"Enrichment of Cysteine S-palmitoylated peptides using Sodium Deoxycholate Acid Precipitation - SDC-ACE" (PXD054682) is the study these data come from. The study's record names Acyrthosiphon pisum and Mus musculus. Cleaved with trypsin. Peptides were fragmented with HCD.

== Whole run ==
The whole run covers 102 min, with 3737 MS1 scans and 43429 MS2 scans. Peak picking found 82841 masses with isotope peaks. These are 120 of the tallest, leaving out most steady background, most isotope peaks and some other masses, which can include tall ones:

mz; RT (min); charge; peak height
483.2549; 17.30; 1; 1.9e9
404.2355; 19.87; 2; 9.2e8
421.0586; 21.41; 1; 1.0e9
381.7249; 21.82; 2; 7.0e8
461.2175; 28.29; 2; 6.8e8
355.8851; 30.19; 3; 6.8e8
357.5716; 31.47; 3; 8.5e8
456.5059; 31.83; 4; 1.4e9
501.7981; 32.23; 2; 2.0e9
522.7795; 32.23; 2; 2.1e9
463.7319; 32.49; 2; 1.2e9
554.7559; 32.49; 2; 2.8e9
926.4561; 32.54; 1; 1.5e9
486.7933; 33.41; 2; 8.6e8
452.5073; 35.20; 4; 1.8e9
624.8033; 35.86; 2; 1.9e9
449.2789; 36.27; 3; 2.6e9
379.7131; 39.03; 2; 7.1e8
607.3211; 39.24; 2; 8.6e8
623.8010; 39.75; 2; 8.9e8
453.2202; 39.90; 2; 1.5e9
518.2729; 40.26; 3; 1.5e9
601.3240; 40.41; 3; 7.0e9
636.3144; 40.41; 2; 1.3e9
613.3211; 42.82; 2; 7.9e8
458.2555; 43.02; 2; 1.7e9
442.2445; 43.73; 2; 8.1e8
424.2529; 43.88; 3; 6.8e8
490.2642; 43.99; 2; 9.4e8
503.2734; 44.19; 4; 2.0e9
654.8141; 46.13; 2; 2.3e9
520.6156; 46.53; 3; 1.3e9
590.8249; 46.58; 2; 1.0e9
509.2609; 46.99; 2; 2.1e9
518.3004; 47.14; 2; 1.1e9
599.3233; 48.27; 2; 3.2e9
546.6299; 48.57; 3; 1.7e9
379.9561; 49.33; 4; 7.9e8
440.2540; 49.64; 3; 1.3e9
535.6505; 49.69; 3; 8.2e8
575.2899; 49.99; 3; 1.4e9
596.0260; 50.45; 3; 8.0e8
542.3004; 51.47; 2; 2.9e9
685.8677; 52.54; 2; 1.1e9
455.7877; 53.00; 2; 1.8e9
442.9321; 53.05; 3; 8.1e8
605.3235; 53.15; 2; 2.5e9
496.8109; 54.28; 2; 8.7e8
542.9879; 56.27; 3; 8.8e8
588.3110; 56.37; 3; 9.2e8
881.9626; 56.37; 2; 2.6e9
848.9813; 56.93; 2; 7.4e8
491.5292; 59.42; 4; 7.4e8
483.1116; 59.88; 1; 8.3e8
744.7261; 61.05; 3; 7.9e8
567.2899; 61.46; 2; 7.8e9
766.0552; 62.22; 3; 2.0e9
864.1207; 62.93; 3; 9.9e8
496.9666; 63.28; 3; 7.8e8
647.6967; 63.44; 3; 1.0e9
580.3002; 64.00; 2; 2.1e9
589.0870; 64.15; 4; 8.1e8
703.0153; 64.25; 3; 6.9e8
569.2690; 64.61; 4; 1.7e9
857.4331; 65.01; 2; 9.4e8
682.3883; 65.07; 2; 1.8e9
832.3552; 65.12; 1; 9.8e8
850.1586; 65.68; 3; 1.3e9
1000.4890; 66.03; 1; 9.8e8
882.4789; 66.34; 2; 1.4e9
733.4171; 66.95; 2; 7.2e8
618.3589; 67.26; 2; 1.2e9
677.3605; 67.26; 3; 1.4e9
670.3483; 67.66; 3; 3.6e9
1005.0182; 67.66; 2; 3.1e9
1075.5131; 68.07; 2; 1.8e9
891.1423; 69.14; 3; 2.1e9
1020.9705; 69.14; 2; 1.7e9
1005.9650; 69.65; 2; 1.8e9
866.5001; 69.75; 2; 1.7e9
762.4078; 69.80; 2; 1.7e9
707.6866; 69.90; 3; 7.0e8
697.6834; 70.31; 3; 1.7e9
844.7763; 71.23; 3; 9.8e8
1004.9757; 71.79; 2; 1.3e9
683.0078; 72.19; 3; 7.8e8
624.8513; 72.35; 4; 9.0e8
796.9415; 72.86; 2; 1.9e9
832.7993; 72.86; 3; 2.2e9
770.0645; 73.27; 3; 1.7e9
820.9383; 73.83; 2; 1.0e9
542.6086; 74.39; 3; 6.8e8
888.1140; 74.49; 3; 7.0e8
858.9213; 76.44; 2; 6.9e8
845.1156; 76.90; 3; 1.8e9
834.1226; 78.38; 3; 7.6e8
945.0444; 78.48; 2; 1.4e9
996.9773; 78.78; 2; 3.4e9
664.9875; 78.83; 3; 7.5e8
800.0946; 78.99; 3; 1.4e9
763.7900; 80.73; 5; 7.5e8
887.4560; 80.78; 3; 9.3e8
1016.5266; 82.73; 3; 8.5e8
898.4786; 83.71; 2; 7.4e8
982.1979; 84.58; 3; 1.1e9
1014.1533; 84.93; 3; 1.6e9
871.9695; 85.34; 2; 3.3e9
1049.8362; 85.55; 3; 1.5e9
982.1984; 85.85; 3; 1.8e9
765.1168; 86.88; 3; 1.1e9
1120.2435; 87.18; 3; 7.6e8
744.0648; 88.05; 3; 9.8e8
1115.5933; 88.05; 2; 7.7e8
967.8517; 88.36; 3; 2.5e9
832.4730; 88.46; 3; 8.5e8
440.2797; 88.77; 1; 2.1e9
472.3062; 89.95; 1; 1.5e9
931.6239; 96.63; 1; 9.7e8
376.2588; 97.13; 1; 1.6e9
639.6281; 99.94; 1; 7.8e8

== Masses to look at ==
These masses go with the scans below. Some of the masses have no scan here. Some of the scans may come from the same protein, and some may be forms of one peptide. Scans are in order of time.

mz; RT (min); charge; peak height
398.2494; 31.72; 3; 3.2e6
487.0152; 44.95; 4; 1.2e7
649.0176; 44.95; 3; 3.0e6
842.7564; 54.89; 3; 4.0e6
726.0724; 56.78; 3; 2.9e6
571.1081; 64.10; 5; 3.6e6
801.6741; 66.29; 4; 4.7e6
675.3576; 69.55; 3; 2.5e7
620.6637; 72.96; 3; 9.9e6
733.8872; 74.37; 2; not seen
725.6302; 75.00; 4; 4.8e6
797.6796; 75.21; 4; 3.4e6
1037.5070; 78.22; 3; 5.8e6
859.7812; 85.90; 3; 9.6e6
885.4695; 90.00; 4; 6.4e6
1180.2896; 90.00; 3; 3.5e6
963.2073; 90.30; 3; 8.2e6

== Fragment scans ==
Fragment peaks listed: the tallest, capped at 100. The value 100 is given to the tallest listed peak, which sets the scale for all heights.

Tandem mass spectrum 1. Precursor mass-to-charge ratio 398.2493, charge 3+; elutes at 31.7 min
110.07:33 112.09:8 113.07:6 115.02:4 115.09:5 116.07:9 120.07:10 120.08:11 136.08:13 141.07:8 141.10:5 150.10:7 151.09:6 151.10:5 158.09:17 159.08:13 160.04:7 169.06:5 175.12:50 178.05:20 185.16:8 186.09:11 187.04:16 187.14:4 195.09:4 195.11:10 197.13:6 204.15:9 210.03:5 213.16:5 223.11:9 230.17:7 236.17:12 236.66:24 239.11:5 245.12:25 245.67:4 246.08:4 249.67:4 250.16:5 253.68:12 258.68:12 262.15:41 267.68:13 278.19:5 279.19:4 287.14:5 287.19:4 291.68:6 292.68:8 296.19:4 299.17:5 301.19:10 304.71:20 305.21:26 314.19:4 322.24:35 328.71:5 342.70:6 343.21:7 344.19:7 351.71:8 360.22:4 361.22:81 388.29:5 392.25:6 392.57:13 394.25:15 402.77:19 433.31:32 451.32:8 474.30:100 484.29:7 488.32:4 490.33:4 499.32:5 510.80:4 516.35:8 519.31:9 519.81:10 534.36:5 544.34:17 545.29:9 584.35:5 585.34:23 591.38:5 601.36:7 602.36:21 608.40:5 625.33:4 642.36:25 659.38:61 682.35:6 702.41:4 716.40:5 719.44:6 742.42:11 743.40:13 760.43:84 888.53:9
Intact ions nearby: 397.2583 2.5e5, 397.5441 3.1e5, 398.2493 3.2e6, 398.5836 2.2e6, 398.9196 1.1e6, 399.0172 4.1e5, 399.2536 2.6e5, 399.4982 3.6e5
Suggested sequence: (+304.21)-KTGQLVSR [near certain]
Protein: Mitochondrial potassium channel ATP-binding subunit (Abcb8, Q9CXJ4)
What each peak is: 175.12 = y1, 262.15 = y2, 361.22 = y3, 474.30 = y4, 602.36 = y5, 659.38 = y6, 760.43 = y7, 433.31 = b1, 534.36 = b2, 267.68 = b2^2+, 591.38 = b3, 296.19 = b3^2+, 719.44 = b4, 360.22 = b4^2+, 158.09 = y1-17, 245.12 = y2-17, 343.21 = y3-18, 344.19 = y3-17, 584.35 = y5-18, 585.34 = y5-17, 292.68 = y5-18^2+, 642.36 = y6-17, 742.42 = y7-18, 743.40 = y7-17, 516.35 = b2-18, 258.68 = b2-18^2+, 287.19 = b3-18^2+, 702.41 = b4-17, 351.71 = b4-17^2+, 392.25 = p-18^3+, 392.57 = p-17^3+, 141.07 = int. TG-18, 159.08 = int. TG, 185.16 = int. LV-28, 186.09 = int. GQ, 213.16 = int. LV, 287.14 = int. TGQ, 299.17 = int. GQL, 112.09 = imm R-17, 305.21 = tag ion

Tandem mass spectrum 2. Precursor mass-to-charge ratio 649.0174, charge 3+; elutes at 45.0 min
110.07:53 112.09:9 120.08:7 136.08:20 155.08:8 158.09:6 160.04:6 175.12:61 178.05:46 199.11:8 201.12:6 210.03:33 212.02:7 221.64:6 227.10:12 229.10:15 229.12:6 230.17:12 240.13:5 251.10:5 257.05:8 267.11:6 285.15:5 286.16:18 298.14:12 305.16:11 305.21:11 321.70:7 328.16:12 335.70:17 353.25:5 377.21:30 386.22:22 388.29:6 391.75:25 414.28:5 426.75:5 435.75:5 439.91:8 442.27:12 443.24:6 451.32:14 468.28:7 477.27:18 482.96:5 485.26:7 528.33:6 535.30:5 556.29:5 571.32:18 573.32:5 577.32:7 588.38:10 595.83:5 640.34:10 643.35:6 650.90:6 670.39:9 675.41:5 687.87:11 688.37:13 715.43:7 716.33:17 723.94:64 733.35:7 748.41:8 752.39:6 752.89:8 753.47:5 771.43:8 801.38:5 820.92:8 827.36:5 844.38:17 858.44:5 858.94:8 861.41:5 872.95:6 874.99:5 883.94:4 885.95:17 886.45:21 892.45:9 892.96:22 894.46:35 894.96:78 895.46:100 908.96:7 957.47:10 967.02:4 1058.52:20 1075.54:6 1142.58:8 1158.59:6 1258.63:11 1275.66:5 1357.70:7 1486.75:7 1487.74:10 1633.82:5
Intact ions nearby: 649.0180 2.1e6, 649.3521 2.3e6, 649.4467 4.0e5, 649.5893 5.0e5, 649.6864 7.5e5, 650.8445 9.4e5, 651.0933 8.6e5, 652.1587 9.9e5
Suggested sequence: (+304.21)-HEVTVTLQC(+57.02)AGNRR [near certain]
Protein: Sulfite oxidase, mitochondrial (Suox, Q8R086)
What each peak is: 175.12 = y1, 573.32 = y5, 733.35 = y6, 861.41 = y7, 1075.54 = y9, 1275.66 = y11, 687.87 = y12^2+, 752.39 = y13^2+, 442.27 = b1, 221.64 = b1^2+, 571.32 = b2, 286.16 = b2^2+, 670.39 = b3, 335.70 = b3^2+, 771.43 = b4, 386.22 = b4^2+, 435.75 = b5^2+, 158.09 = y1-17, 485.26 = y4-17, 556.29 = y5-17, 716.33 = y6-17, 844.38 = y7-17, 957.47 = y8-17, 1058.52 = y9-17, 1258.63 = y11-17, 1357.70 = y12-17, 1486.75 = y13-17, 377.21 = b4-18^2+, 426.75 = b5-18^2+, 477.27 = b6-18^2+, 414.28 = a1, 110.07 = imm H, 112.09 = imm R-17, 305.21 = tag ion, 688.37 = y12^2+ isotope, 752.89 = y13^2+ isotope, 1487.74 = y13-17 isotope

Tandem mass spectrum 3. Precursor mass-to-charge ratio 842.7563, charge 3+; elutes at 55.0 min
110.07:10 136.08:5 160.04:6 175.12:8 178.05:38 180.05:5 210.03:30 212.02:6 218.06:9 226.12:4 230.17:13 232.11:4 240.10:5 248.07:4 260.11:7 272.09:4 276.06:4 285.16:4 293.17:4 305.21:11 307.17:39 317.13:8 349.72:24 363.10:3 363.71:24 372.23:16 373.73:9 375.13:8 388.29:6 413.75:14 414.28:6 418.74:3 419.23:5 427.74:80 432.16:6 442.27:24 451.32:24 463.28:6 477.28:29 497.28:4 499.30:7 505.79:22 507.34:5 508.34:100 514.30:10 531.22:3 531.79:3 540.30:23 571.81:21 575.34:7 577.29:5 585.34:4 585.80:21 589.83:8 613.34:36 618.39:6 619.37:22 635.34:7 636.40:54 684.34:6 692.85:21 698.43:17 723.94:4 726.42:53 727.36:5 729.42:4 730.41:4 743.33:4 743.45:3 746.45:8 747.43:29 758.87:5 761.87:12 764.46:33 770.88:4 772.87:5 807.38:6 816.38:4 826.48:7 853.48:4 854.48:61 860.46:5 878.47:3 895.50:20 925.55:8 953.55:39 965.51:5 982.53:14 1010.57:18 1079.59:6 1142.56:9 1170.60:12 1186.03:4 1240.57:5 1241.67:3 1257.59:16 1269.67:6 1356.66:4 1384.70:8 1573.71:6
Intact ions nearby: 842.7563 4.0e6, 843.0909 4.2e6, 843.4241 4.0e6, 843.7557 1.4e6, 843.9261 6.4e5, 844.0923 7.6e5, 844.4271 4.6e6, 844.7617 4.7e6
Suggested sequence: (+304.21)-HGNIQVGC(+57.02)VDC(+57.02)SMQQGK(+304.21) [near certain]
Protein: DmX-like protein 1 (Dmxl1, Q6PNC0)
What each peak is: 451.32 = y1, 508.34 = y2, 636.40 = y3, 764.46 = y4, 895.50 = y5, 982.53 = y6, 1142.56 = y7, 1257.59 = y8, 1356.66 = y9, 1573.71 = y11, 442.27 = b1, 499.30 = b2, 613.34 = b3, 307.17 = b3^2+, 726.42 = b4, 363.71 = b4^2+, 854.48 = b5, 427.74 = b5^2+, 953.55 = b6, 477.28 = b6^2+, 1010.57 = b7, 505.79 = b7^2+, 1170.60 = b8, 585.80 = b8^2+, 1269.67 = b9, 635.34 = b9^2+, 1384.70 = b10, 692.85 = b10^2+, 772.87 = b11^2+, 816.38 = b12^2+, 618.39 = y3-18, 619.37 = y3-17, 746.45 = y4-18, 747.43 = y4-17, 878.47 = y5-17, 965.51 = y6-17, 1240.57 = y8-17, 418.74 = b5-18^2+, 419.23 = b5-17^2+, 497.28 = b7-17^2+, 577.29 = b8-17^2+, 684.34 = b10-17^2+, 807.38 = b12-18^2+, 414.28 = a1, 585.34 = a3, 698.43 = a4, 826.48 = a5, 925.55 = a6, 1241.67 = a9, 218.06 = int. GC(+57.02), 232.11 = int. C(+57.02)V-28, 248.07 = int. C(+57.02)S, 260.11 = int. C(+57.02)V, 276.06 = int. DC(+57.02), 285.16 = int. GNI, 317.13 = int. VGC(+57.02), 363.10 = int. DC(+57.02)S, 375.13 = int. C(+57.02)VD, 432.16 = int. GC(+57.02)VD, 110.07 = imm H, 305.21 = tag ion

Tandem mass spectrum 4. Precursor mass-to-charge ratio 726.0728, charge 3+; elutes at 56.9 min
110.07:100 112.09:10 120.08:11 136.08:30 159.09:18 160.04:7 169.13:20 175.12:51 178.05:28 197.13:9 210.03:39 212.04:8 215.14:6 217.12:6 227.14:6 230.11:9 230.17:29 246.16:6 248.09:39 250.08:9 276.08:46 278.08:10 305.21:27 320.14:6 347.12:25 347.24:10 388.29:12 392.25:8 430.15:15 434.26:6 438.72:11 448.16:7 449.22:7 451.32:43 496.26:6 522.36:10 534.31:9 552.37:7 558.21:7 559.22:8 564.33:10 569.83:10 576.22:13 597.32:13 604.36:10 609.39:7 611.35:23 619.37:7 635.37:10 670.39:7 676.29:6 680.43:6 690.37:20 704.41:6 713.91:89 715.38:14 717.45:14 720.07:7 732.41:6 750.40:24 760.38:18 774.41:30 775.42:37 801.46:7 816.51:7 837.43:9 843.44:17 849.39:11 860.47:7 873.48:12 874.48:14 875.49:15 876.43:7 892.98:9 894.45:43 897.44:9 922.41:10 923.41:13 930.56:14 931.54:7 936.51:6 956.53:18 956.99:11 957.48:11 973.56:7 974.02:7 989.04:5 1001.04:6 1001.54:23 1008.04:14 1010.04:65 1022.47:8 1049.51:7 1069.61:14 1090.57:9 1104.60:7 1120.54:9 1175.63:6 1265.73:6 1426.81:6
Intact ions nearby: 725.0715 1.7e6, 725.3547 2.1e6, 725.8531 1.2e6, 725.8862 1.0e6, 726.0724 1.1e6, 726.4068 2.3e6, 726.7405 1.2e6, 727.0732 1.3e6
Suggested sequence: (+304.21)-STAADSGPVLLQAQTTRR [near certain]
Protein: Transducin beta-like protein 3 (Tbl3, Q8C4J7)
What each peak is: 175.12 = y1, 732.41 = y6, 860.47 = y7, 973.56 = y8, 670.39 = y12^2+, 1426.81 = y13, 713.91 = y13^2+, 892.98 = y17^2+, 392.25 = b1, 564.33 = b3, 635.37 = b4, 750.40 = b5, 837.43 = b6, 894.45 = b7, 1090.57 = b9, 715.38 = y6-17, 843.44 = y7-17, 956.53 = y8-17, 1069.61 = y9-17, 1265.73 = y11-17, 876.43 = b7-18, 720.07 = p-18^3+, 112.09 = imm R-17, 305.21 = tag ion

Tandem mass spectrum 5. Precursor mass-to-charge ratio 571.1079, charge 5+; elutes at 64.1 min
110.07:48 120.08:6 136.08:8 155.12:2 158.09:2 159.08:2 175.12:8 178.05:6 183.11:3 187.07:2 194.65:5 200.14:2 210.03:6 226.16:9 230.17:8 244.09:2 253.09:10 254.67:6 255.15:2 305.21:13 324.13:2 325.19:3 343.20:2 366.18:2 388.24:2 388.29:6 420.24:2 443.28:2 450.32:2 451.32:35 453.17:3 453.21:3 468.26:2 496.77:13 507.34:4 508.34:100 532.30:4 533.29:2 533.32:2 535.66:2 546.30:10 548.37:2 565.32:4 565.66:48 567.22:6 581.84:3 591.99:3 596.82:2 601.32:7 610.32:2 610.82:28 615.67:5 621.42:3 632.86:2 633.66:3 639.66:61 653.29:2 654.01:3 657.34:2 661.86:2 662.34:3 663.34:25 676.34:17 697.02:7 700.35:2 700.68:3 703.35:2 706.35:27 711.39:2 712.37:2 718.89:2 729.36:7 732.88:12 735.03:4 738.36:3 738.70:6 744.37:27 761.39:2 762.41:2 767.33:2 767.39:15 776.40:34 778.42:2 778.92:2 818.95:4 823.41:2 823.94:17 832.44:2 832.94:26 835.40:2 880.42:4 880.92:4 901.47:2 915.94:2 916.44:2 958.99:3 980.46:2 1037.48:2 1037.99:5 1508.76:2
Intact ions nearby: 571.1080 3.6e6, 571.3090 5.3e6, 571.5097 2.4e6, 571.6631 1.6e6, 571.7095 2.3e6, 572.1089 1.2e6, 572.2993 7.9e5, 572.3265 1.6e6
Suggested sequence: RGEK(+304.21)C(+57.02)GVEMLSLHDAENIGK(+304.21) [near certain]
Protein: Long-chain-fatty-acid--CoA ligase 5 (Acsl5, Q8JZR0)
What each peak is: 451.32 = y1, 226.16 = y1^2+, 508.34 = y2, 254.67 = y2^2+, 621.42 = y3, 388.24 = b4^2+, 468.26 = b5^2+, 496.77 = b6^2+, 546.30 = b7^2+, 610.82 = b8^2+, 676.34 = b9^2+, 732.88 = b10^2+, 776.40 = b11^2+, 832.94 = b12^2+, 901.47 = b13^2+, 601.32 = b13^3+, 958.99 = b14^2+, 639.66 = b14^3+, 663.34 = b15^3+, 706.35 = b16^3+, 744.37 = b17^3+, 767.39 = b11-18^2+, 823.94 = b12-18^2+, 159.08 = int. GE-28, 187.07 = int. GE, 244.09 = int. EN, 253.09 = int. HD, 324.13 = int. HDA, 366.18 = int. LHD, 453.17 = int. HDAE, 453.21 = int. SLHD, 110.07 = imm H, 305.21 = tag ion

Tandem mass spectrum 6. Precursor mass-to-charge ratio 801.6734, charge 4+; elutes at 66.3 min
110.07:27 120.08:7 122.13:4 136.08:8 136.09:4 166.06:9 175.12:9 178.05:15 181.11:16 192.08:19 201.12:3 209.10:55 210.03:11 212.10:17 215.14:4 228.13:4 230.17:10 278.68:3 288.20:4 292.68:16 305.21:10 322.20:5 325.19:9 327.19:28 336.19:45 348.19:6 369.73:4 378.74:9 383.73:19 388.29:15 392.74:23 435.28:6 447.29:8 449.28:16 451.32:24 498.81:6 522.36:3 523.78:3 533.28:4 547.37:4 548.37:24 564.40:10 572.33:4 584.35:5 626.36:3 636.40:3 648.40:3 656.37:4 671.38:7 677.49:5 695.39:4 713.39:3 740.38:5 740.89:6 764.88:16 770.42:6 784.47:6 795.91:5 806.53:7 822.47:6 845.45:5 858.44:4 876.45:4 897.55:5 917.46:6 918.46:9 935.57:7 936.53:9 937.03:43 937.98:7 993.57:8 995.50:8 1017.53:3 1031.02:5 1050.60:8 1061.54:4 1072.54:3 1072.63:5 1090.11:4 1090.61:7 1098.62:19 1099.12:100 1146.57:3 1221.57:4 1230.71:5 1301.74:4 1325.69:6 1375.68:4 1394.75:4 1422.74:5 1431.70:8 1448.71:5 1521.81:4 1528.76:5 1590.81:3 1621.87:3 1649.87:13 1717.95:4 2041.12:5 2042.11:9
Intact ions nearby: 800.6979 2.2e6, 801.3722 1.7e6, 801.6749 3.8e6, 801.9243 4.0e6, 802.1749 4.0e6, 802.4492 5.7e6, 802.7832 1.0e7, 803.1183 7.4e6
Suggested sequence: (+304.21)-AAHSIIVM(+15.99)AN(+0.98)GQVC(+57.02)EAGTHEELLK(+304.21) [very likely]
Protein: Mitochondrial potassium channel ATP-binding subunit (Abcb8, Q9CXJ4)
What each peak is: 451.32 = y1, 564.40 = y2, 677.49 = y3, 806.53 = y4, 935.57 = y5, 1072.63 = y6, 1230.71 = y8, 1301.74 = y9, 1590.81 = y11, 795.91 = y11^2+, 845.45 = y12^2+, 937.98 = y14^2+, 995.50 = y15^2+, 1031.02 = y16^2+, 447.29 = b2, 584.35 = b3, 292.68 = b3^2+, 671.38 = b4, 336.19 = b4^2+, 784.47 = b5, 392.74 = b5^2+, 897.55 = b6, 449.28 = b6^2+, 498.81 = b7^2+, 572.33 = b8^2+, 918.46 = b23^3+, 327.19 = b4-18^2+, 383.73 = b5-18^2+, 110.07 = imm H, 305.21 = tag ion

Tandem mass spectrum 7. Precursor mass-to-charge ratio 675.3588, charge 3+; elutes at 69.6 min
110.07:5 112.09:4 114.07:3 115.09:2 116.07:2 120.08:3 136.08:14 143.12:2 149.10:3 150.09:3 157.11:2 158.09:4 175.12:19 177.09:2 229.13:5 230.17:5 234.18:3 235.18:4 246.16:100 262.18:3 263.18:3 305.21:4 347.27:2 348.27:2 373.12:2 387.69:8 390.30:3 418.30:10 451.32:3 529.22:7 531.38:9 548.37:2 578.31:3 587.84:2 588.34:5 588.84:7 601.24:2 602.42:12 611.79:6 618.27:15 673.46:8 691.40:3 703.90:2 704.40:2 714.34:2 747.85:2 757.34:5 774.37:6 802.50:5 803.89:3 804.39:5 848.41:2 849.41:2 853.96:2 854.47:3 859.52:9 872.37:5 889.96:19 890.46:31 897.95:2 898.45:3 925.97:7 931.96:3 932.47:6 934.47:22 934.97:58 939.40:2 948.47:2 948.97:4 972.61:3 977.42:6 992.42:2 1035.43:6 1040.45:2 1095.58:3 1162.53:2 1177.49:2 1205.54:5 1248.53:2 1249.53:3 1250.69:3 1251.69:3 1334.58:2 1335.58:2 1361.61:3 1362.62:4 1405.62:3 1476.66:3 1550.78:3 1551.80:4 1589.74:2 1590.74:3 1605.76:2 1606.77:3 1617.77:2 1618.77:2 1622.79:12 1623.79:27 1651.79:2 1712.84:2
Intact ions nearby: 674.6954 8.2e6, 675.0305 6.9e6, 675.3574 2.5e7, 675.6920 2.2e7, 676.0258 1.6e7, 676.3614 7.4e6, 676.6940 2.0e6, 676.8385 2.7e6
Suggested sequence: (+304.21)-LLAAEGLYDRPC(+57.02)DAR [near certain]
Protein: C2 calcium-dependent domain-containing protein 4C (C2cd4c, Q5HZI2)
What each peak is: 175.12 = y1, 246.16 = y2, 618.27 = y5, 774.37 = y6, 387.69 = y6^2+, 611.79 = y10^2+, 1606.77 = y14, 803.89 = y14^2+, 418.30 = b1, 531.38 = b2, 602.42 = b3, 673.46 = b4, 802.50 = b5, 859.52 = b6, 972.61 = b7, 1250.69 = b9, 703.90 = b10^2+, 889.96 = b13^2+, 157.11 = y1-18, 158.09 = y1-17, 229.13 = y2-17, 601.24 = y5-17, 757.34 = y6-17, 872.37 = y7-17, 1035.43 = y8-17, 1205.54 = y10-17, 1334.58 = y11-17, 1405.62 = y12-17, 1476.66 = y13-17, 1589.74 = y14-17, 390.30 = a1, 373.12 = int. PC(+57.02)D, 529.22 = int. DRPC(+57.02), 112.09 = imm R-17, 136.08 = imm Y, 305.21 = tag ion, 704.40 = b10^2+ isotope, 804.39 = y14^2+ isotope, 890.46 = b13^2+ isotope, 1251.69 = b9 isotope, 1335.58 = y11-17 isotope, 1590.74 = y14-17 isotope

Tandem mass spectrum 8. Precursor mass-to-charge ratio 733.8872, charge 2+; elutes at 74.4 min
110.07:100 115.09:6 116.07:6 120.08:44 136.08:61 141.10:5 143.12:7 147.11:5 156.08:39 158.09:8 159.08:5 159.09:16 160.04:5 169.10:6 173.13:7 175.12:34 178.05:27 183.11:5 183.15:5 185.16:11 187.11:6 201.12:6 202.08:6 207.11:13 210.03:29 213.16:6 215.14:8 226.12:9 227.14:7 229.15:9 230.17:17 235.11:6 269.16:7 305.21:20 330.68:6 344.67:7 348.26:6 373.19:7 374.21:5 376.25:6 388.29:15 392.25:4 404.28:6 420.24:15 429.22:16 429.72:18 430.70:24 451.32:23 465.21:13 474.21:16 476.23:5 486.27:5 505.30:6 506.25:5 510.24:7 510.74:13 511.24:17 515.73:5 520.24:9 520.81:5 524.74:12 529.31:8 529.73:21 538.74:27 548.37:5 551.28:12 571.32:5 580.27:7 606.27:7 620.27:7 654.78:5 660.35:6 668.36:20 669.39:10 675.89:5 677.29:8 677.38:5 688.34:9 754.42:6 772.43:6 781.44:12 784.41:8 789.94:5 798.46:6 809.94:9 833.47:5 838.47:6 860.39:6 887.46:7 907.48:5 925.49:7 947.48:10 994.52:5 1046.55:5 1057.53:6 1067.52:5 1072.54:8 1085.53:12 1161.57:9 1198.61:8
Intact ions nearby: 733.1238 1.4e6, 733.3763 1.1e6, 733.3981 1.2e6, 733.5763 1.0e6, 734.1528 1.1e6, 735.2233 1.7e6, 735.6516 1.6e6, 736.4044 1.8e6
Suggested sequence: (+304.21)-AEYLGSC(+57.02)LLH [very likely]
Protein: Long-chain-fatty-acid--CoA ligase 5 (Acsl5, Q8JZR0)
What each peak is: 156.08 = y1, 269.16 = y2, 376.25 = b1, 505.30 = b2, 668.36 = b3, 781.44 = b4, 838.47 = b5, 925.49 = b6, 1085.53 = b7, 1198.61 = b8, 907.48 = b6-18, 1067.52 = b7-18, 348.26 = a1, 1057.53 = a7, 110.07 = imm H, 136.08 = imm Y, 305.21 = tag ion

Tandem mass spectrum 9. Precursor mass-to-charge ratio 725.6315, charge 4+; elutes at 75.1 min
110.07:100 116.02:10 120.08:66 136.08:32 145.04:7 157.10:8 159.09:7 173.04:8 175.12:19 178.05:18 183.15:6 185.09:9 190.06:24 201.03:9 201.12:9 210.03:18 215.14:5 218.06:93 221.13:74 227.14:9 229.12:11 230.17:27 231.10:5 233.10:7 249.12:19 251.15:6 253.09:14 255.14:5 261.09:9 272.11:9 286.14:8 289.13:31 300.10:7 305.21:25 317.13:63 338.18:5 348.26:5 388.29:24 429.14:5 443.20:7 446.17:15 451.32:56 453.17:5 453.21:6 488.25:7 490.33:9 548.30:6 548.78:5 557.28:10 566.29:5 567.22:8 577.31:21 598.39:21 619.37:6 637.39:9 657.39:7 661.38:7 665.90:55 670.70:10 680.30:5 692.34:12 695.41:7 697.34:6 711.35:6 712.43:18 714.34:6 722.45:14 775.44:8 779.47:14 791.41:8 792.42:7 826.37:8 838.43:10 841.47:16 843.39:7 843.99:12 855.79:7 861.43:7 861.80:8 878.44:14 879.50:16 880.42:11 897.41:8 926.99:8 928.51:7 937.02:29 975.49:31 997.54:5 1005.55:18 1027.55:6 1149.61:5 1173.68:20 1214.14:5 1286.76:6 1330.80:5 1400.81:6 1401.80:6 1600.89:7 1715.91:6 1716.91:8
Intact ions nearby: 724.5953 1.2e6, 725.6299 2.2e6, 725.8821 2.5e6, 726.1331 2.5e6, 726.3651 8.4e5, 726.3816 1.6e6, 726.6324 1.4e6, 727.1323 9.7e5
Suggested sequence: C(+57.02)GVEMLSLHDAENIGK(+304.21)ENFK(+304.21) [near certain]
Protein: Long-chain-fatty-acid--CoA ligase 5 (Acsl5, Q8JZR0)
What each peak is: 451.32 = y1, 598.39 = y2, 712.43 = y3, 841.47 = y4, 637.39 = y5^2+, 1330.80 = y6, 665.90 = y6^2+, 722.45 = y7^2+, 779.47 = y8^2+, 843.99 = y9^2+, 879.50 = y10^2+, 937.02 = y11^2+, 1005.55 = y12^2+, 670.70 = y12^3+, 861.80 = y17^3+, 218.06 = b2, 317.13 = b3, 446.17 = b4, 695.41 = y3-17, 657.39 = y6-17^2+, 928.51 = y11-17^2+, 190.06 = a2, 289.13 = a3, 157.10 = int. GV, 201.12 = int. LS, 229.12 = int. VE, 233.10 = int. EM-28, 251.15 = int. LH, 253.09 = int. HD, 261.09 = int. EM, 286.14 = int. GVE, 338.18 = int. SLH, 453.17 = int. HDAE, 453.21 = int. SLHD, 490.33 = int. GK(+304.21), 619.37 = int. GK(+304.21)E, 110.07 = imm H, 120.08 = imm F, 305.21 = tag ion

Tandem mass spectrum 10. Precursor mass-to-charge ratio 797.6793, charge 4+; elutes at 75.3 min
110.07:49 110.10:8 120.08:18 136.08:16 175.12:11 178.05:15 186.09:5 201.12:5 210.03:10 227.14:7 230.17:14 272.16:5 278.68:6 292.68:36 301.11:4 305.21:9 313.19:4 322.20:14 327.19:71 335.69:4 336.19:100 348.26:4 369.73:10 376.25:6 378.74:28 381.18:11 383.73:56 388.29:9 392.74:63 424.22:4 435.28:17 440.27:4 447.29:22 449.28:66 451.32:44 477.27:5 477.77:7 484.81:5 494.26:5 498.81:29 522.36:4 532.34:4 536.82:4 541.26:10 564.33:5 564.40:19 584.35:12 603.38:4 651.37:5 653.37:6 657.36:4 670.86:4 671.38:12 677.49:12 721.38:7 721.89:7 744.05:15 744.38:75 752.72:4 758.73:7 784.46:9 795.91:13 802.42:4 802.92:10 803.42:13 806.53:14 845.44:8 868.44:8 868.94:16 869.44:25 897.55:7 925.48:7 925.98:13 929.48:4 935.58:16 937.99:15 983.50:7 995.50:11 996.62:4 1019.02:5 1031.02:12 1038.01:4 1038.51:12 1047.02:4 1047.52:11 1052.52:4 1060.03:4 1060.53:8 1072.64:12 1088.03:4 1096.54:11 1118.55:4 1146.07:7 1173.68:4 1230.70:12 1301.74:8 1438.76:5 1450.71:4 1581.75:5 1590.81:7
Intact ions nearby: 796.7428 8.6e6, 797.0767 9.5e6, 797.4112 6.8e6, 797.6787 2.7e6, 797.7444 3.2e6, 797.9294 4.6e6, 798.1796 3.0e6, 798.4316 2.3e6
Compared with scan 6, this peptide measures about 15.98 Da lighter. The peaks in common include that scan's y8, y9, y11, y11^2+, y12^2+, y14^2+, y15^2+ and y16^2+. Shifted by that mass, divided by the ion's charge: scan 6's b8^2+ to 564.33.
Suggested sequence: (+304.21)-AAHSIIVMAN(+0.98)GQVC(+57.02)EAGTHEELLK(+304.21) [very likely]
Protein: Mitochondrial potassium channel ATP-binding subunit (Abcb8, Q9CXJ4)
What each peak is: 451.32 = y1, 564.40 = y2, 677.49 = y3, 806.53 = y4, 935.58 = y5, 1072.64 = y6, 536.82 = y6^2+, 1173.68 = y7, 1230.70 = y8, 1301.74 = y9, 651.37 = y9^2+, 1590.81 = y11, 795.91 = y11^2+, 845.44 = y12^2+, 937.99 = y14^2+, 995.50 = y15^2+, 1031.02 = y16^2+, 1096.54 = y17^2+, 1146.07 = y18^2+, 376.25 = b1, 447.29 = b2, 584.35 = b3, 292.68 = b3^2+, 671.38 = b4, 336.19 = b4^2+, 784.46 = b5, 392.74 = b5^2+, 897.55 = b6, 449.28 = b6^2+, 996.62 = b7, 498.81 = b7^2+, 564.33 = b8^2+, 657.36 = b10^2+, 929.48 = y14-17^2+, 1088.03 = y17-17^2+, 653.37 = b4-18, 327.19 = b4-18^2+, 383.73 = b5-18^2+, 440.27 = b6-18^2+, 1118.55 = b19-17^2+, 348.26 = a1, 186.09 = int. GQ, 201.12 = int. SI, 301.11 = int. N(+0.98)GQ, 110.07 = imm H, 305.21 = tag ion

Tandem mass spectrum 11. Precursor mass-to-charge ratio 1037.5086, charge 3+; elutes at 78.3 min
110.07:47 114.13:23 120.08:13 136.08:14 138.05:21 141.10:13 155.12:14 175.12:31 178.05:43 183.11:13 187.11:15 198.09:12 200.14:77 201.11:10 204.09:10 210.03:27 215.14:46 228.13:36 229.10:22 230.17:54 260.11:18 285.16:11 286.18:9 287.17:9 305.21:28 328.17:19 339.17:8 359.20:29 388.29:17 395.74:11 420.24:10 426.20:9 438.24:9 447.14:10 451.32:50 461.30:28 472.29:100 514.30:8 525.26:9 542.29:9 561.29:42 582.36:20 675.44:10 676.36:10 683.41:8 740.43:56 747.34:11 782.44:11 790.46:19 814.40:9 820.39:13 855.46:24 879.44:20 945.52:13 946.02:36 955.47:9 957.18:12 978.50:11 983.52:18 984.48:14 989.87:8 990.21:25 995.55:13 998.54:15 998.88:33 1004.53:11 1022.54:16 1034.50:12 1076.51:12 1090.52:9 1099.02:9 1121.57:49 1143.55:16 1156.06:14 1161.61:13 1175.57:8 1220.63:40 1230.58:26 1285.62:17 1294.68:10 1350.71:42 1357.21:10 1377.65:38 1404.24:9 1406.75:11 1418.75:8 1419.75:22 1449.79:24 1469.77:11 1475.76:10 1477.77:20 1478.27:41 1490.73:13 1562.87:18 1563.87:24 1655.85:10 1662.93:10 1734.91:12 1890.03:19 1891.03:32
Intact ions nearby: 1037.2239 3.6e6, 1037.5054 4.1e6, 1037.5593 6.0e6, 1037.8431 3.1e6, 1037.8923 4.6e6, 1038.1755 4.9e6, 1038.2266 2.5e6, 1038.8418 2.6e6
Suggested sequence: NIGTGVMQIETGPANHIFSC(+57.02)GADGTMK(+304.21) [near certain]
Protein: DmX-like protein 1 (Dmxl1, Q6PNC0)
What each peak is: 451.32 = y1, 582.36 = y2, 683.41 = y3, 740.43 = y4, 855.46 = y5, 983.52 = y7, 1143.55 = y8, 1230.58 = y9, 1377.65 = y10, 1490.73 = y11, 814.40 = y12^2+, 955.47 = y15^2+, 1034.50 = y17^2+, 1099.02 = y18^2+, 228.13 = b2, 285.16 = b3, 542.29 = b6, 984.48 = b19^2+, 1090.52 = y18-17^2+, 426.20 = b5-17, 525.26 = b6-17, 200.14 = a2, 514.30 = a6, 110.07 = imm H, 120.08 = imm F, 305.21 = tag ion

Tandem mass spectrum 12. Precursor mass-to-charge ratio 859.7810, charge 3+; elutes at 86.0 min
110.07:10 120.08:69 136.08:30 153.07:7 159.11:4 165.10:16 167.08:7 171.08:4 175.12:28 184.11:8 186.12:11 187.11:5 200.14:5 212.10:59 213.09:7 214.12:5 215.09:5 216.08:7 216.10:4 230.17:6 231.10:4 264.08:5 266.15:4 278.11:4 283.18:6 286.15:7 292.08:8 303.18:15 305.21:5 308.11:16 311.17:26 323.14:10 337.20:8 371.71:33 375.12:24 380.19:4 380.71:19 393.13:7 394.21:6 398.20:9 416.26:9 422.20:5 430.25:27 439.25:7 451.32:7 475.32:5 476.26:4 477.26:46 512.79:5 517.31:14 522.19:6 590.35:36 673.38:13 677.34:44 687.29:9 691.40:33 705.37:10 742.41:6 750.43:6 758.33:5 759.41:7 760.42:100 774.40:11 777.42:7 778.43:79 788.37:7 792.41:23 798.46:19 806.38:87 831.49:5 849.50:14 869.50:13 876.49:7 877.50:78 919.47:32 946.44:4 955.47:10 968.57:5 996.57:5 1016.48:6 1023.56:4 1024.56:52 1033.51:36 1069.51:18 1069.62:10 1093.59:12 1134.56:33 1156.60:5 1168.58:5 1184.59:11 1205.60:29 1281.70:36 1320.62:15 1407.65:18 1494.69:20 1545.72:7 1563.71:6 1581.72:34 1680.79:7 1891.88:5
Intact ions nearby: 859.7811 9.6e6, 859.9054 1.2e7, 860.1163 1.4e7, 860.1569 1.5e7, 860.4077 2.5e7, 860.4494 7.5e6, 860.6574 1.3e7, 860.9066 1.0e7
Suggested sequence: (+304.21)-AVDDSYNVQPDTVAPIWNLR [near certain]
Protein: Sulfite oxidase, mitochondrial (Suox, Q8R086)
What each peak is: 175.12 = y1, 798.46 = y6, 869.50 = y7, 968.57 = y8, 1069.62 = y9, 1281.70 = y11, 475.32 = b2, 590.35 = b3, 705.37 = b4, 792.41 = b5, 955.47 = b6, 1069.51 = b7, 1168.58 = b8, 286.15 = y4-17^2+, 774.40 = b5-18, 136.08 = imm Y, 305.21 = tag ion
Apparently also in the isolation window: (+304.21)-GDITSVFC(+57.02)MTEPNVSSSDATNIEC(+57.02)TIQR [z=4] - 303.18 = y2, 416.26 = y3, 477.26 = b2, 517.31 = y4, 677.34 = y5, 691.40 = b4, 778.43 = b5, 806.38 = y6, 877.50 = b6, 919.47 = y7, 1024.56 = b7, 1033.51 = y8, 1134.56 = y9, 1184.59 = b8, 1205.60 = y10, 1320.62 = y11, 1407.65 = y12, 1494.69 = y13, 1545.72 = b11, 1581.72 = y14, 1680.79 = y15, 1891.88 = y17

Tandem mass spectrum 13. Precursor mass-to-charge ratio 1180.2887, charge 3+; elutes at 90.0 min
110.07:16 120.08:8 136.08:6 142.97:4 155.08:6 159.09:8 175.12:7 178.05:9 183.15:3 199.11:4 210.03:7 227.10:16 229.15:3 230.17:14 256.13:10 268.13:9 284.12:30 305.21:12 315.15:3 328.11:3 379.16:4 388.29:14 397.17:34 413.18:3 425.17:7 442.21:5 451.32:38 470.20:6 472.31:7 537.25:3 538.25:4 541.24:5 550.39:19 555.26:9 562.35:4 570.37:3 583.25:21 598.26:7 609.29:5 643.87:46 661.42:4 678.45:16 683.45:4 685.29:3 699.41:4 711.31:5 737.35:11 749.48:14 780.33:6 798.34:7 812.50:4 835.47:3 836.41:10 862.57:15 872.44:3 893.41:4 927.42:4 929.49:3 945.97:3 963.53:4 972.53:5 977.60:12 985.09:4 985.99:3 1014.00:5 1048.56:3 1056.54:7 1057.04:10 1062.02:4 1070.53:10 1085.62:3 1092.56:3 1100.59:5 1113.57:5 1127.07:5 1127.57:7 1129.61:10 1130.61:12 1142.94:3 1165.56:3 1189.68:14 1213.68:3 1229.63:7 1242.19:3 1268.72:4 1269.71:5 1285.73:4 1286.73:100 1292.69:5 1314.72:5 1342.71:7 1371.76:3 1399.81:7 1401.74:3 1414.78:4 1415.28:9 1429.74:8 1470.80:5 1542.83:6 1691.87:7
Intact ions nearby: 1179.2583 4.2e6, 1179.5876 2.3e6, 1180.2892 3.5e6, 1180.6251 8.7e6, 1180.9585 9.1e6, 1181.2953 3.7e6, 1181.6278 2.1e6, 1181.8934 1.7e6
Suggested sequence: (+42.01)-AGPEWQSLEQC(+57.02)LEK(+304.21)HLPPDDLAQVK(+304.21) [near certain]
Protein: Beta-ureidopropionase (Upb1, Q8VC97)
What each peak is: 451.32 = y1, 550.39 = y2, 678.45 = y3, 749.48 = y4, 862.57 = y5, 977.60 = y6, 1189.68 = y8, 1286.73 = y9, 643.87 = y9^2+, 1399.81 = y10, 985.09 = y12^2+, 1314.72 = y17^2+, 1414.78 = y19^2+, 268.13 = b3, 397.17 = b4, 583.25 = b5, 711.31 = b6, 798.34 = b7, 1070.53 = b15^2+, 1127.07 = b16^2+, 661.42 = y3-17, 1268.72 = y9-18, 379.16 = b4-18, 780.33 = b7-18, 893.41 = b8-18, 555.26 = a5, 155.08 = int. GP, 199.11 = int. PE-28, 227.10 = int. PE, 284.12 = int. GPE, 315.15 = int. WQ, 328.11 = int. PDD, 413.18 = int. PEW, 425.17 = int. PPDD, 470.20 = int. GPEW, 538.25 = int. PPDDL, 541.24 = int. PEWQ, 562.35 = int. EK(+304.21), 570.37 = int. K(+304.21)H, 609.29 = int. PPDDLA, 683.45 = int. K(+304.21)HL, 699.41 = int. EK(+304.21)H, 812.50 = int. LEK(+304.21)H, 835.47 = int. C(+57.02)LEK(+304.21), 110.07 = imm H, 159.09 = imm W, 305.21 = tag ion, 1127.57 = b16^2+ isotope, 1269.71 = y9-18 isotope, 1415.28 = y19^2+ isotope

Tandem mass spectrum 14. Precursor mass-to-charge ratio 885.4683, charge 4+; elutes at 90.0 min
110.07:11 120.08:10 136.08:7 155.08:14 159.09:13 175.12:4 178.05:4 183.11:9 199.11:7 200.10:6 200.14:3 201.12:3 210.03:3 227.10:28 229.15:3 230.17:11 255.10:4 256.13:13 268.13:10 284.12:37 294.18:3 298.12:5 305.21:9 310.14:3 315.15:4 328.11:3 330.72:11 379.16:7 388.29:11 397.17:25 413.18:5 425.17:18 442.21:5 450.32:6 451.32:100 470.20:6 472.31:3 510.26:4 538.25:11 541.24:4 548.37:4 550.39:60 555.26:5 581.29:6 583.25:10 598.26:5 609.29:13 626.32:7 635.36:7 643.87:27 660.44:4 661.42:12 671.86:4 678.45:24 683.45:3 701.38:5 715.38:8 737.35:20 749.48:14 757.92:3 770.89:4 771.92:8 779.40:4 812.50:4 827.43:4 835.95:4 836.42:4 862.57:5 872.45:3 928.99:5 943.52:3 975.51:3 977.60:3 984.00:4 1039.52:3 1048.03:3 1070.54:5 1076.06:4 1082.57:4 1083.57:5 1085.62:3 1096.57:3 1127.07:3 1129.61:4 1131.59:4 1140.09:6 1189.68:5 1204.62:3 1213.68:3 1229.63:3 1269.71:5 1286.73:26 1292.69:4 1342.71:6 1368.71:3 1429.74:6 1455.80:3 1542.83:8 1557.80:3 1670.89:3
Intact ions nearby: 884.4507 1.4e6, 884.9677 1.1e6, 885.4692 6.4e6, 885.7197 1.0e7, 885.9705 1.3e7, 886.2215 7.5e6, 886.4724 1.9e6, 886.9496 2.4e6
Same neutral mass as scan 13, at another charge and at about the same time. Shared peaks include that scan's y2, y3, y4, y5, y6, y8, y9 and y9^2+.
Suggested sequence: (+42.01)-AGPEWQSLEQC(+57.02)LEK(+304.21)HLPPDDLAQVK(+304.21) [near certain]
Protein: Beta-ureidopropionase (Upb1, Q8VC97)
What each peak is: 451.32 = y1, 550.39 = y2, 678.45 = y3, 749.48 = y4, 862.57 = y5, 977.60 = y6, 1189.68 = y8, 1286.73 = y9, 643.87 = y9^2+, 943.52 = y19^3+, 268.13 = b3, 397.17 = b4, 583.25 = b5, 1127.07 = b16^2+, 660.44 = y3-18, 661.42 = y3-17, 1269.71 = y9-17, 635.36 = y9-17^2+, 379.16 = b4-18, 555.26 = a5, 155.08 = int. GP, 183.11 = int. SL-18, 199.11 = int. PE-28, 200.10 = int. AQ, 201.12 = int. SL, 227.10 = int. PE, 284.12 = int. GPE, 310.14 = int. PPD, 315.15 = int. WQ, 328.11 = int. PDD, 413.18 = int. PEW, 425.17 = int. PPDD, 470.20 = int. GPEW, 538.25 = int. PPDDL, 541.24 = int. PEWQ, 609.29 = int. PPDDLA, 683.45 = int. K(+304.21)HL, 812.50 = int. LEK(+304.21)H, 110.07 = imm H, 159.09 = imm W, 305.21 = tag ion

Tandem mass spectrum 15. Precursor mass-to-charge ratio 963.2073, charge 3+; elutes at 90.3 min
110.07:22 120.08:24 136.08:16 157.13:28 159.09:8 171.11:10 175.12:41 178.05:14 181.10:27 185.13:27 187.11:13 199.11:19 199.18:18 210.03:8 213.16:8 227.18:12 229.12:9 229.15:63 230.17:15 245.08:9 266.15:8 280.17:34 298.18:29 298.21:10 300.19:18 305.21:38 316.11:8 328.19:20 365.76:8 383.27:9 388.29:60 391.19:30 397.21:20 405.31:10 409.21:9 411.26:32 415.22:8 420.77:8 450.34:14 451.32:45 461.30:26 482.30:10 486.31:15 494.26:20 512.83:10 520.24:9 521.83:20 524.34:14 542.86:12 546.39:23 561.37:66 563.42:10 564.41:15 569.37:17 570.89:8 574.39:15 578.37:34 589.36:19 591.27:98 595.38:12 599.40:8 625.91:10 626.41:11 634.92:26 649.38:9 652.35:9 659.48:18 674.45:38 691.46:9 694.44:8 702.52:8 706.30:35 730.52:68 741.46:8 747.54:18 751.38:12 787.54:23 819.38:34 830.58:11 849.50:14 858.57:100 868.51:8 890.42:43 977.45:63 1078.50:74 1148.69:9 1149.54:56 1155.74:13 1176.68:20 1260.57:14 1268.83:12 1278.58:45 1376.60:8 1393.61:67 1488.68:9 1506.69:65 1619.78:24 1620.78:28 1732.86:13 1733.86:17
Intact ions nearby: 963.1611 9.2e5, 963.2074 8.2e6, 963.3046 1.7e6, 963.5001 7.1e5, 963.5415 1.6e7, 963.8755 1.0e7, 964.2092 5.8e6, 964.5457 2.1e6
Suggested sequence: ALIK(+304.21)QPTVLILDEATSALDAESER [near certain]
Protein: Mitochondrial potassium channel ATP-binding subunit (Abcb8, Q9CXJ4)
What each peak is: 175.12 = y1, 391.19 = y3, 520.24 = y4, 591.27 = y5, 706.30 = y6, 819.38 = y7, 890.42 = y8, 977.45 = y9, 1078.50 = y10, 1149.54 = y11, 1278.58 = y12, 1393.61 = y13, 1506.69 = y14, 1619.78 = y15, 1732.86 = y16, 185.13 = b2, 298.21 = b3, 730.52 = b4, 365.76 = b4^2+, 858.57 = b5, 1155.74 = b8, 578.37 = b8^2+, 1268.83 = b9, 634.92 = b9^2+, 691.46 = b10^2+, 1260.57 = y12-18, 1488.68 = y14-18, 569.37 = b8-18^2+, 625.91 = b9-18^2+, 157.13 = a2, 702.52 = a4, 830.58 = a5, 171.11 = int. PT-28, 181.10 = int. PT-18, 199.11 = int. PT, 199.18 = int. LI-28, 213.16 = int. VL, 227.18 = int. LI, 229.12 = int. LD, 245.08 = int. DE, 280.17 = int. PTV-18, 298.18 = int. PTV, 316.11 = int. DEA, 411.26 = int. PTVL, 524.34 = int. PTVLI, 546.39 = int. IK(+304.21), 561.37 = int. K(+304.21)Q, 659.48 = int. LIK(+304.21), 674.45 = int. IK(+304.21)Q, 787.54 = int. LIK(+304.21)Q, 305.21 = tag ion, 626.41 = b9-18^2+ isotope, 1620.78 = y15 isotope, 1733.86 = y16 isotope

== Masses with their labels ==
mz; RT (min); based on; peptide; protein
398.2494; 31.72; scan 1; (+304.21)-KTGQLVSR; Abcb8
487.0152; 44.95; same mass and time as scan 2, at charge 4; (+304.21)-HEVTVTLQC(+57.02)AGNRR; Suox
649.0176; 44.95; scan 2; (+304.21)-HEVTVTLQC(+57.02)AGNRR; Suox
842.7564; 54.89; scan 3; (+304.21)-HGNIQVGC(+57.02)VDC(+57.02)SMQQGK(+304.21); Dmxl1
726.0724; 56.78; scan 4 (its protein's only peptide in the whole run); (+304.21)-STAADSGPVLLQAQTTRR; Tbl3 (rests on one peptide)
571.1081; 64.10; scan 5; RGEK(+304.21)C(+57.02)GVEMLSLHDAENIGK(+304.21); Acsl5
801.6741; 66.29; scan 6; (+304.21)-AAHSIIVM(+15.99)AN(+0.98)GQVC(+57.02)EAGTHEELLK(+304.21); Abcb8
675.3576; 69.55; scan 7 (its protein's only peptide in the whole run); (+304.21)-LLAAEGLYDRPC(+57.02)DAR; C2cd4c (rests on one peptide)
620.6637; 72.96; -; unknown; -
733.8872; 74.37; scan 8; (+304.21)-AEYLGSC(+57.02)LLH; Acsl5
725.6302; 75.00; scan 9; C(+57.02)GVEMLSLHDAENIGK(+304.21)ENFK(+304.21); Acsl5
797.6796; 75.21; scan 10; (+304.21)-AAHSIIVMAN(+0.98)GQVC(+57.02)EAGTHEELLK(+304.21); Abcb8
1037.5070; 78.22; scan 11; NIGTGVMQIETGPANHIFSC(+57.02)GADGTMK(+304.21); Dmxl1
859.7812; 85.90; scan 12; (+304.21)-AVDDSYNVQPDTVAPIWNLR; Suox
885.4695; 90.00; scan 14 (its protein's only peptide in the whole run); (+42.01)-AGPEWQSLEQC(+57.02)LEK(+304.21)HLPPDDLAQVK(+304.21); Upb1 (rests on one peptide)
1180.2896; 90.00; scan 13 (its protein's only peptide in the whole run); (+42.01)-AGPEWQSLEQC(+57.02)LEK(+304.21)HLPPDDLAQVK(+304.21); Upb1 (rests on one peptide)
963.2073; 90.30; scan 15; ALIK(+304.21)QPTVLILDEATSALDAESER; Abcb8

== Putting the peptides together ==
- Scans 1, 6, 10 and 15: 3 peptides of Mitochondrial potassium channel ATP-binding subunit (Abcb8, Q9CXJ4). These scans cover residues 229-236, 607-630 and 657-680 of its 717 residues.
- Scans 2 and 12: 2 peptides of Sulfite oxidase, mitochondrial (Suox, Q8R086). These scans cover residues 257-270 and 511-530 of its 546 residues.
- Scans 3 and 11: 2 peptides of DmX-like protein 1 (Dmxl1, Q6PNC0). These scans cover residues 55-71 and 2964-2990 of its 3013 residues.
- Scans 5, 8 and 9: 3 peptides of Long-chain-fatty-acid--CoA ligase 5 (Acsl5, Q8JZR0). These scans cover residues 115-124 and 222-245 of its 683 residues.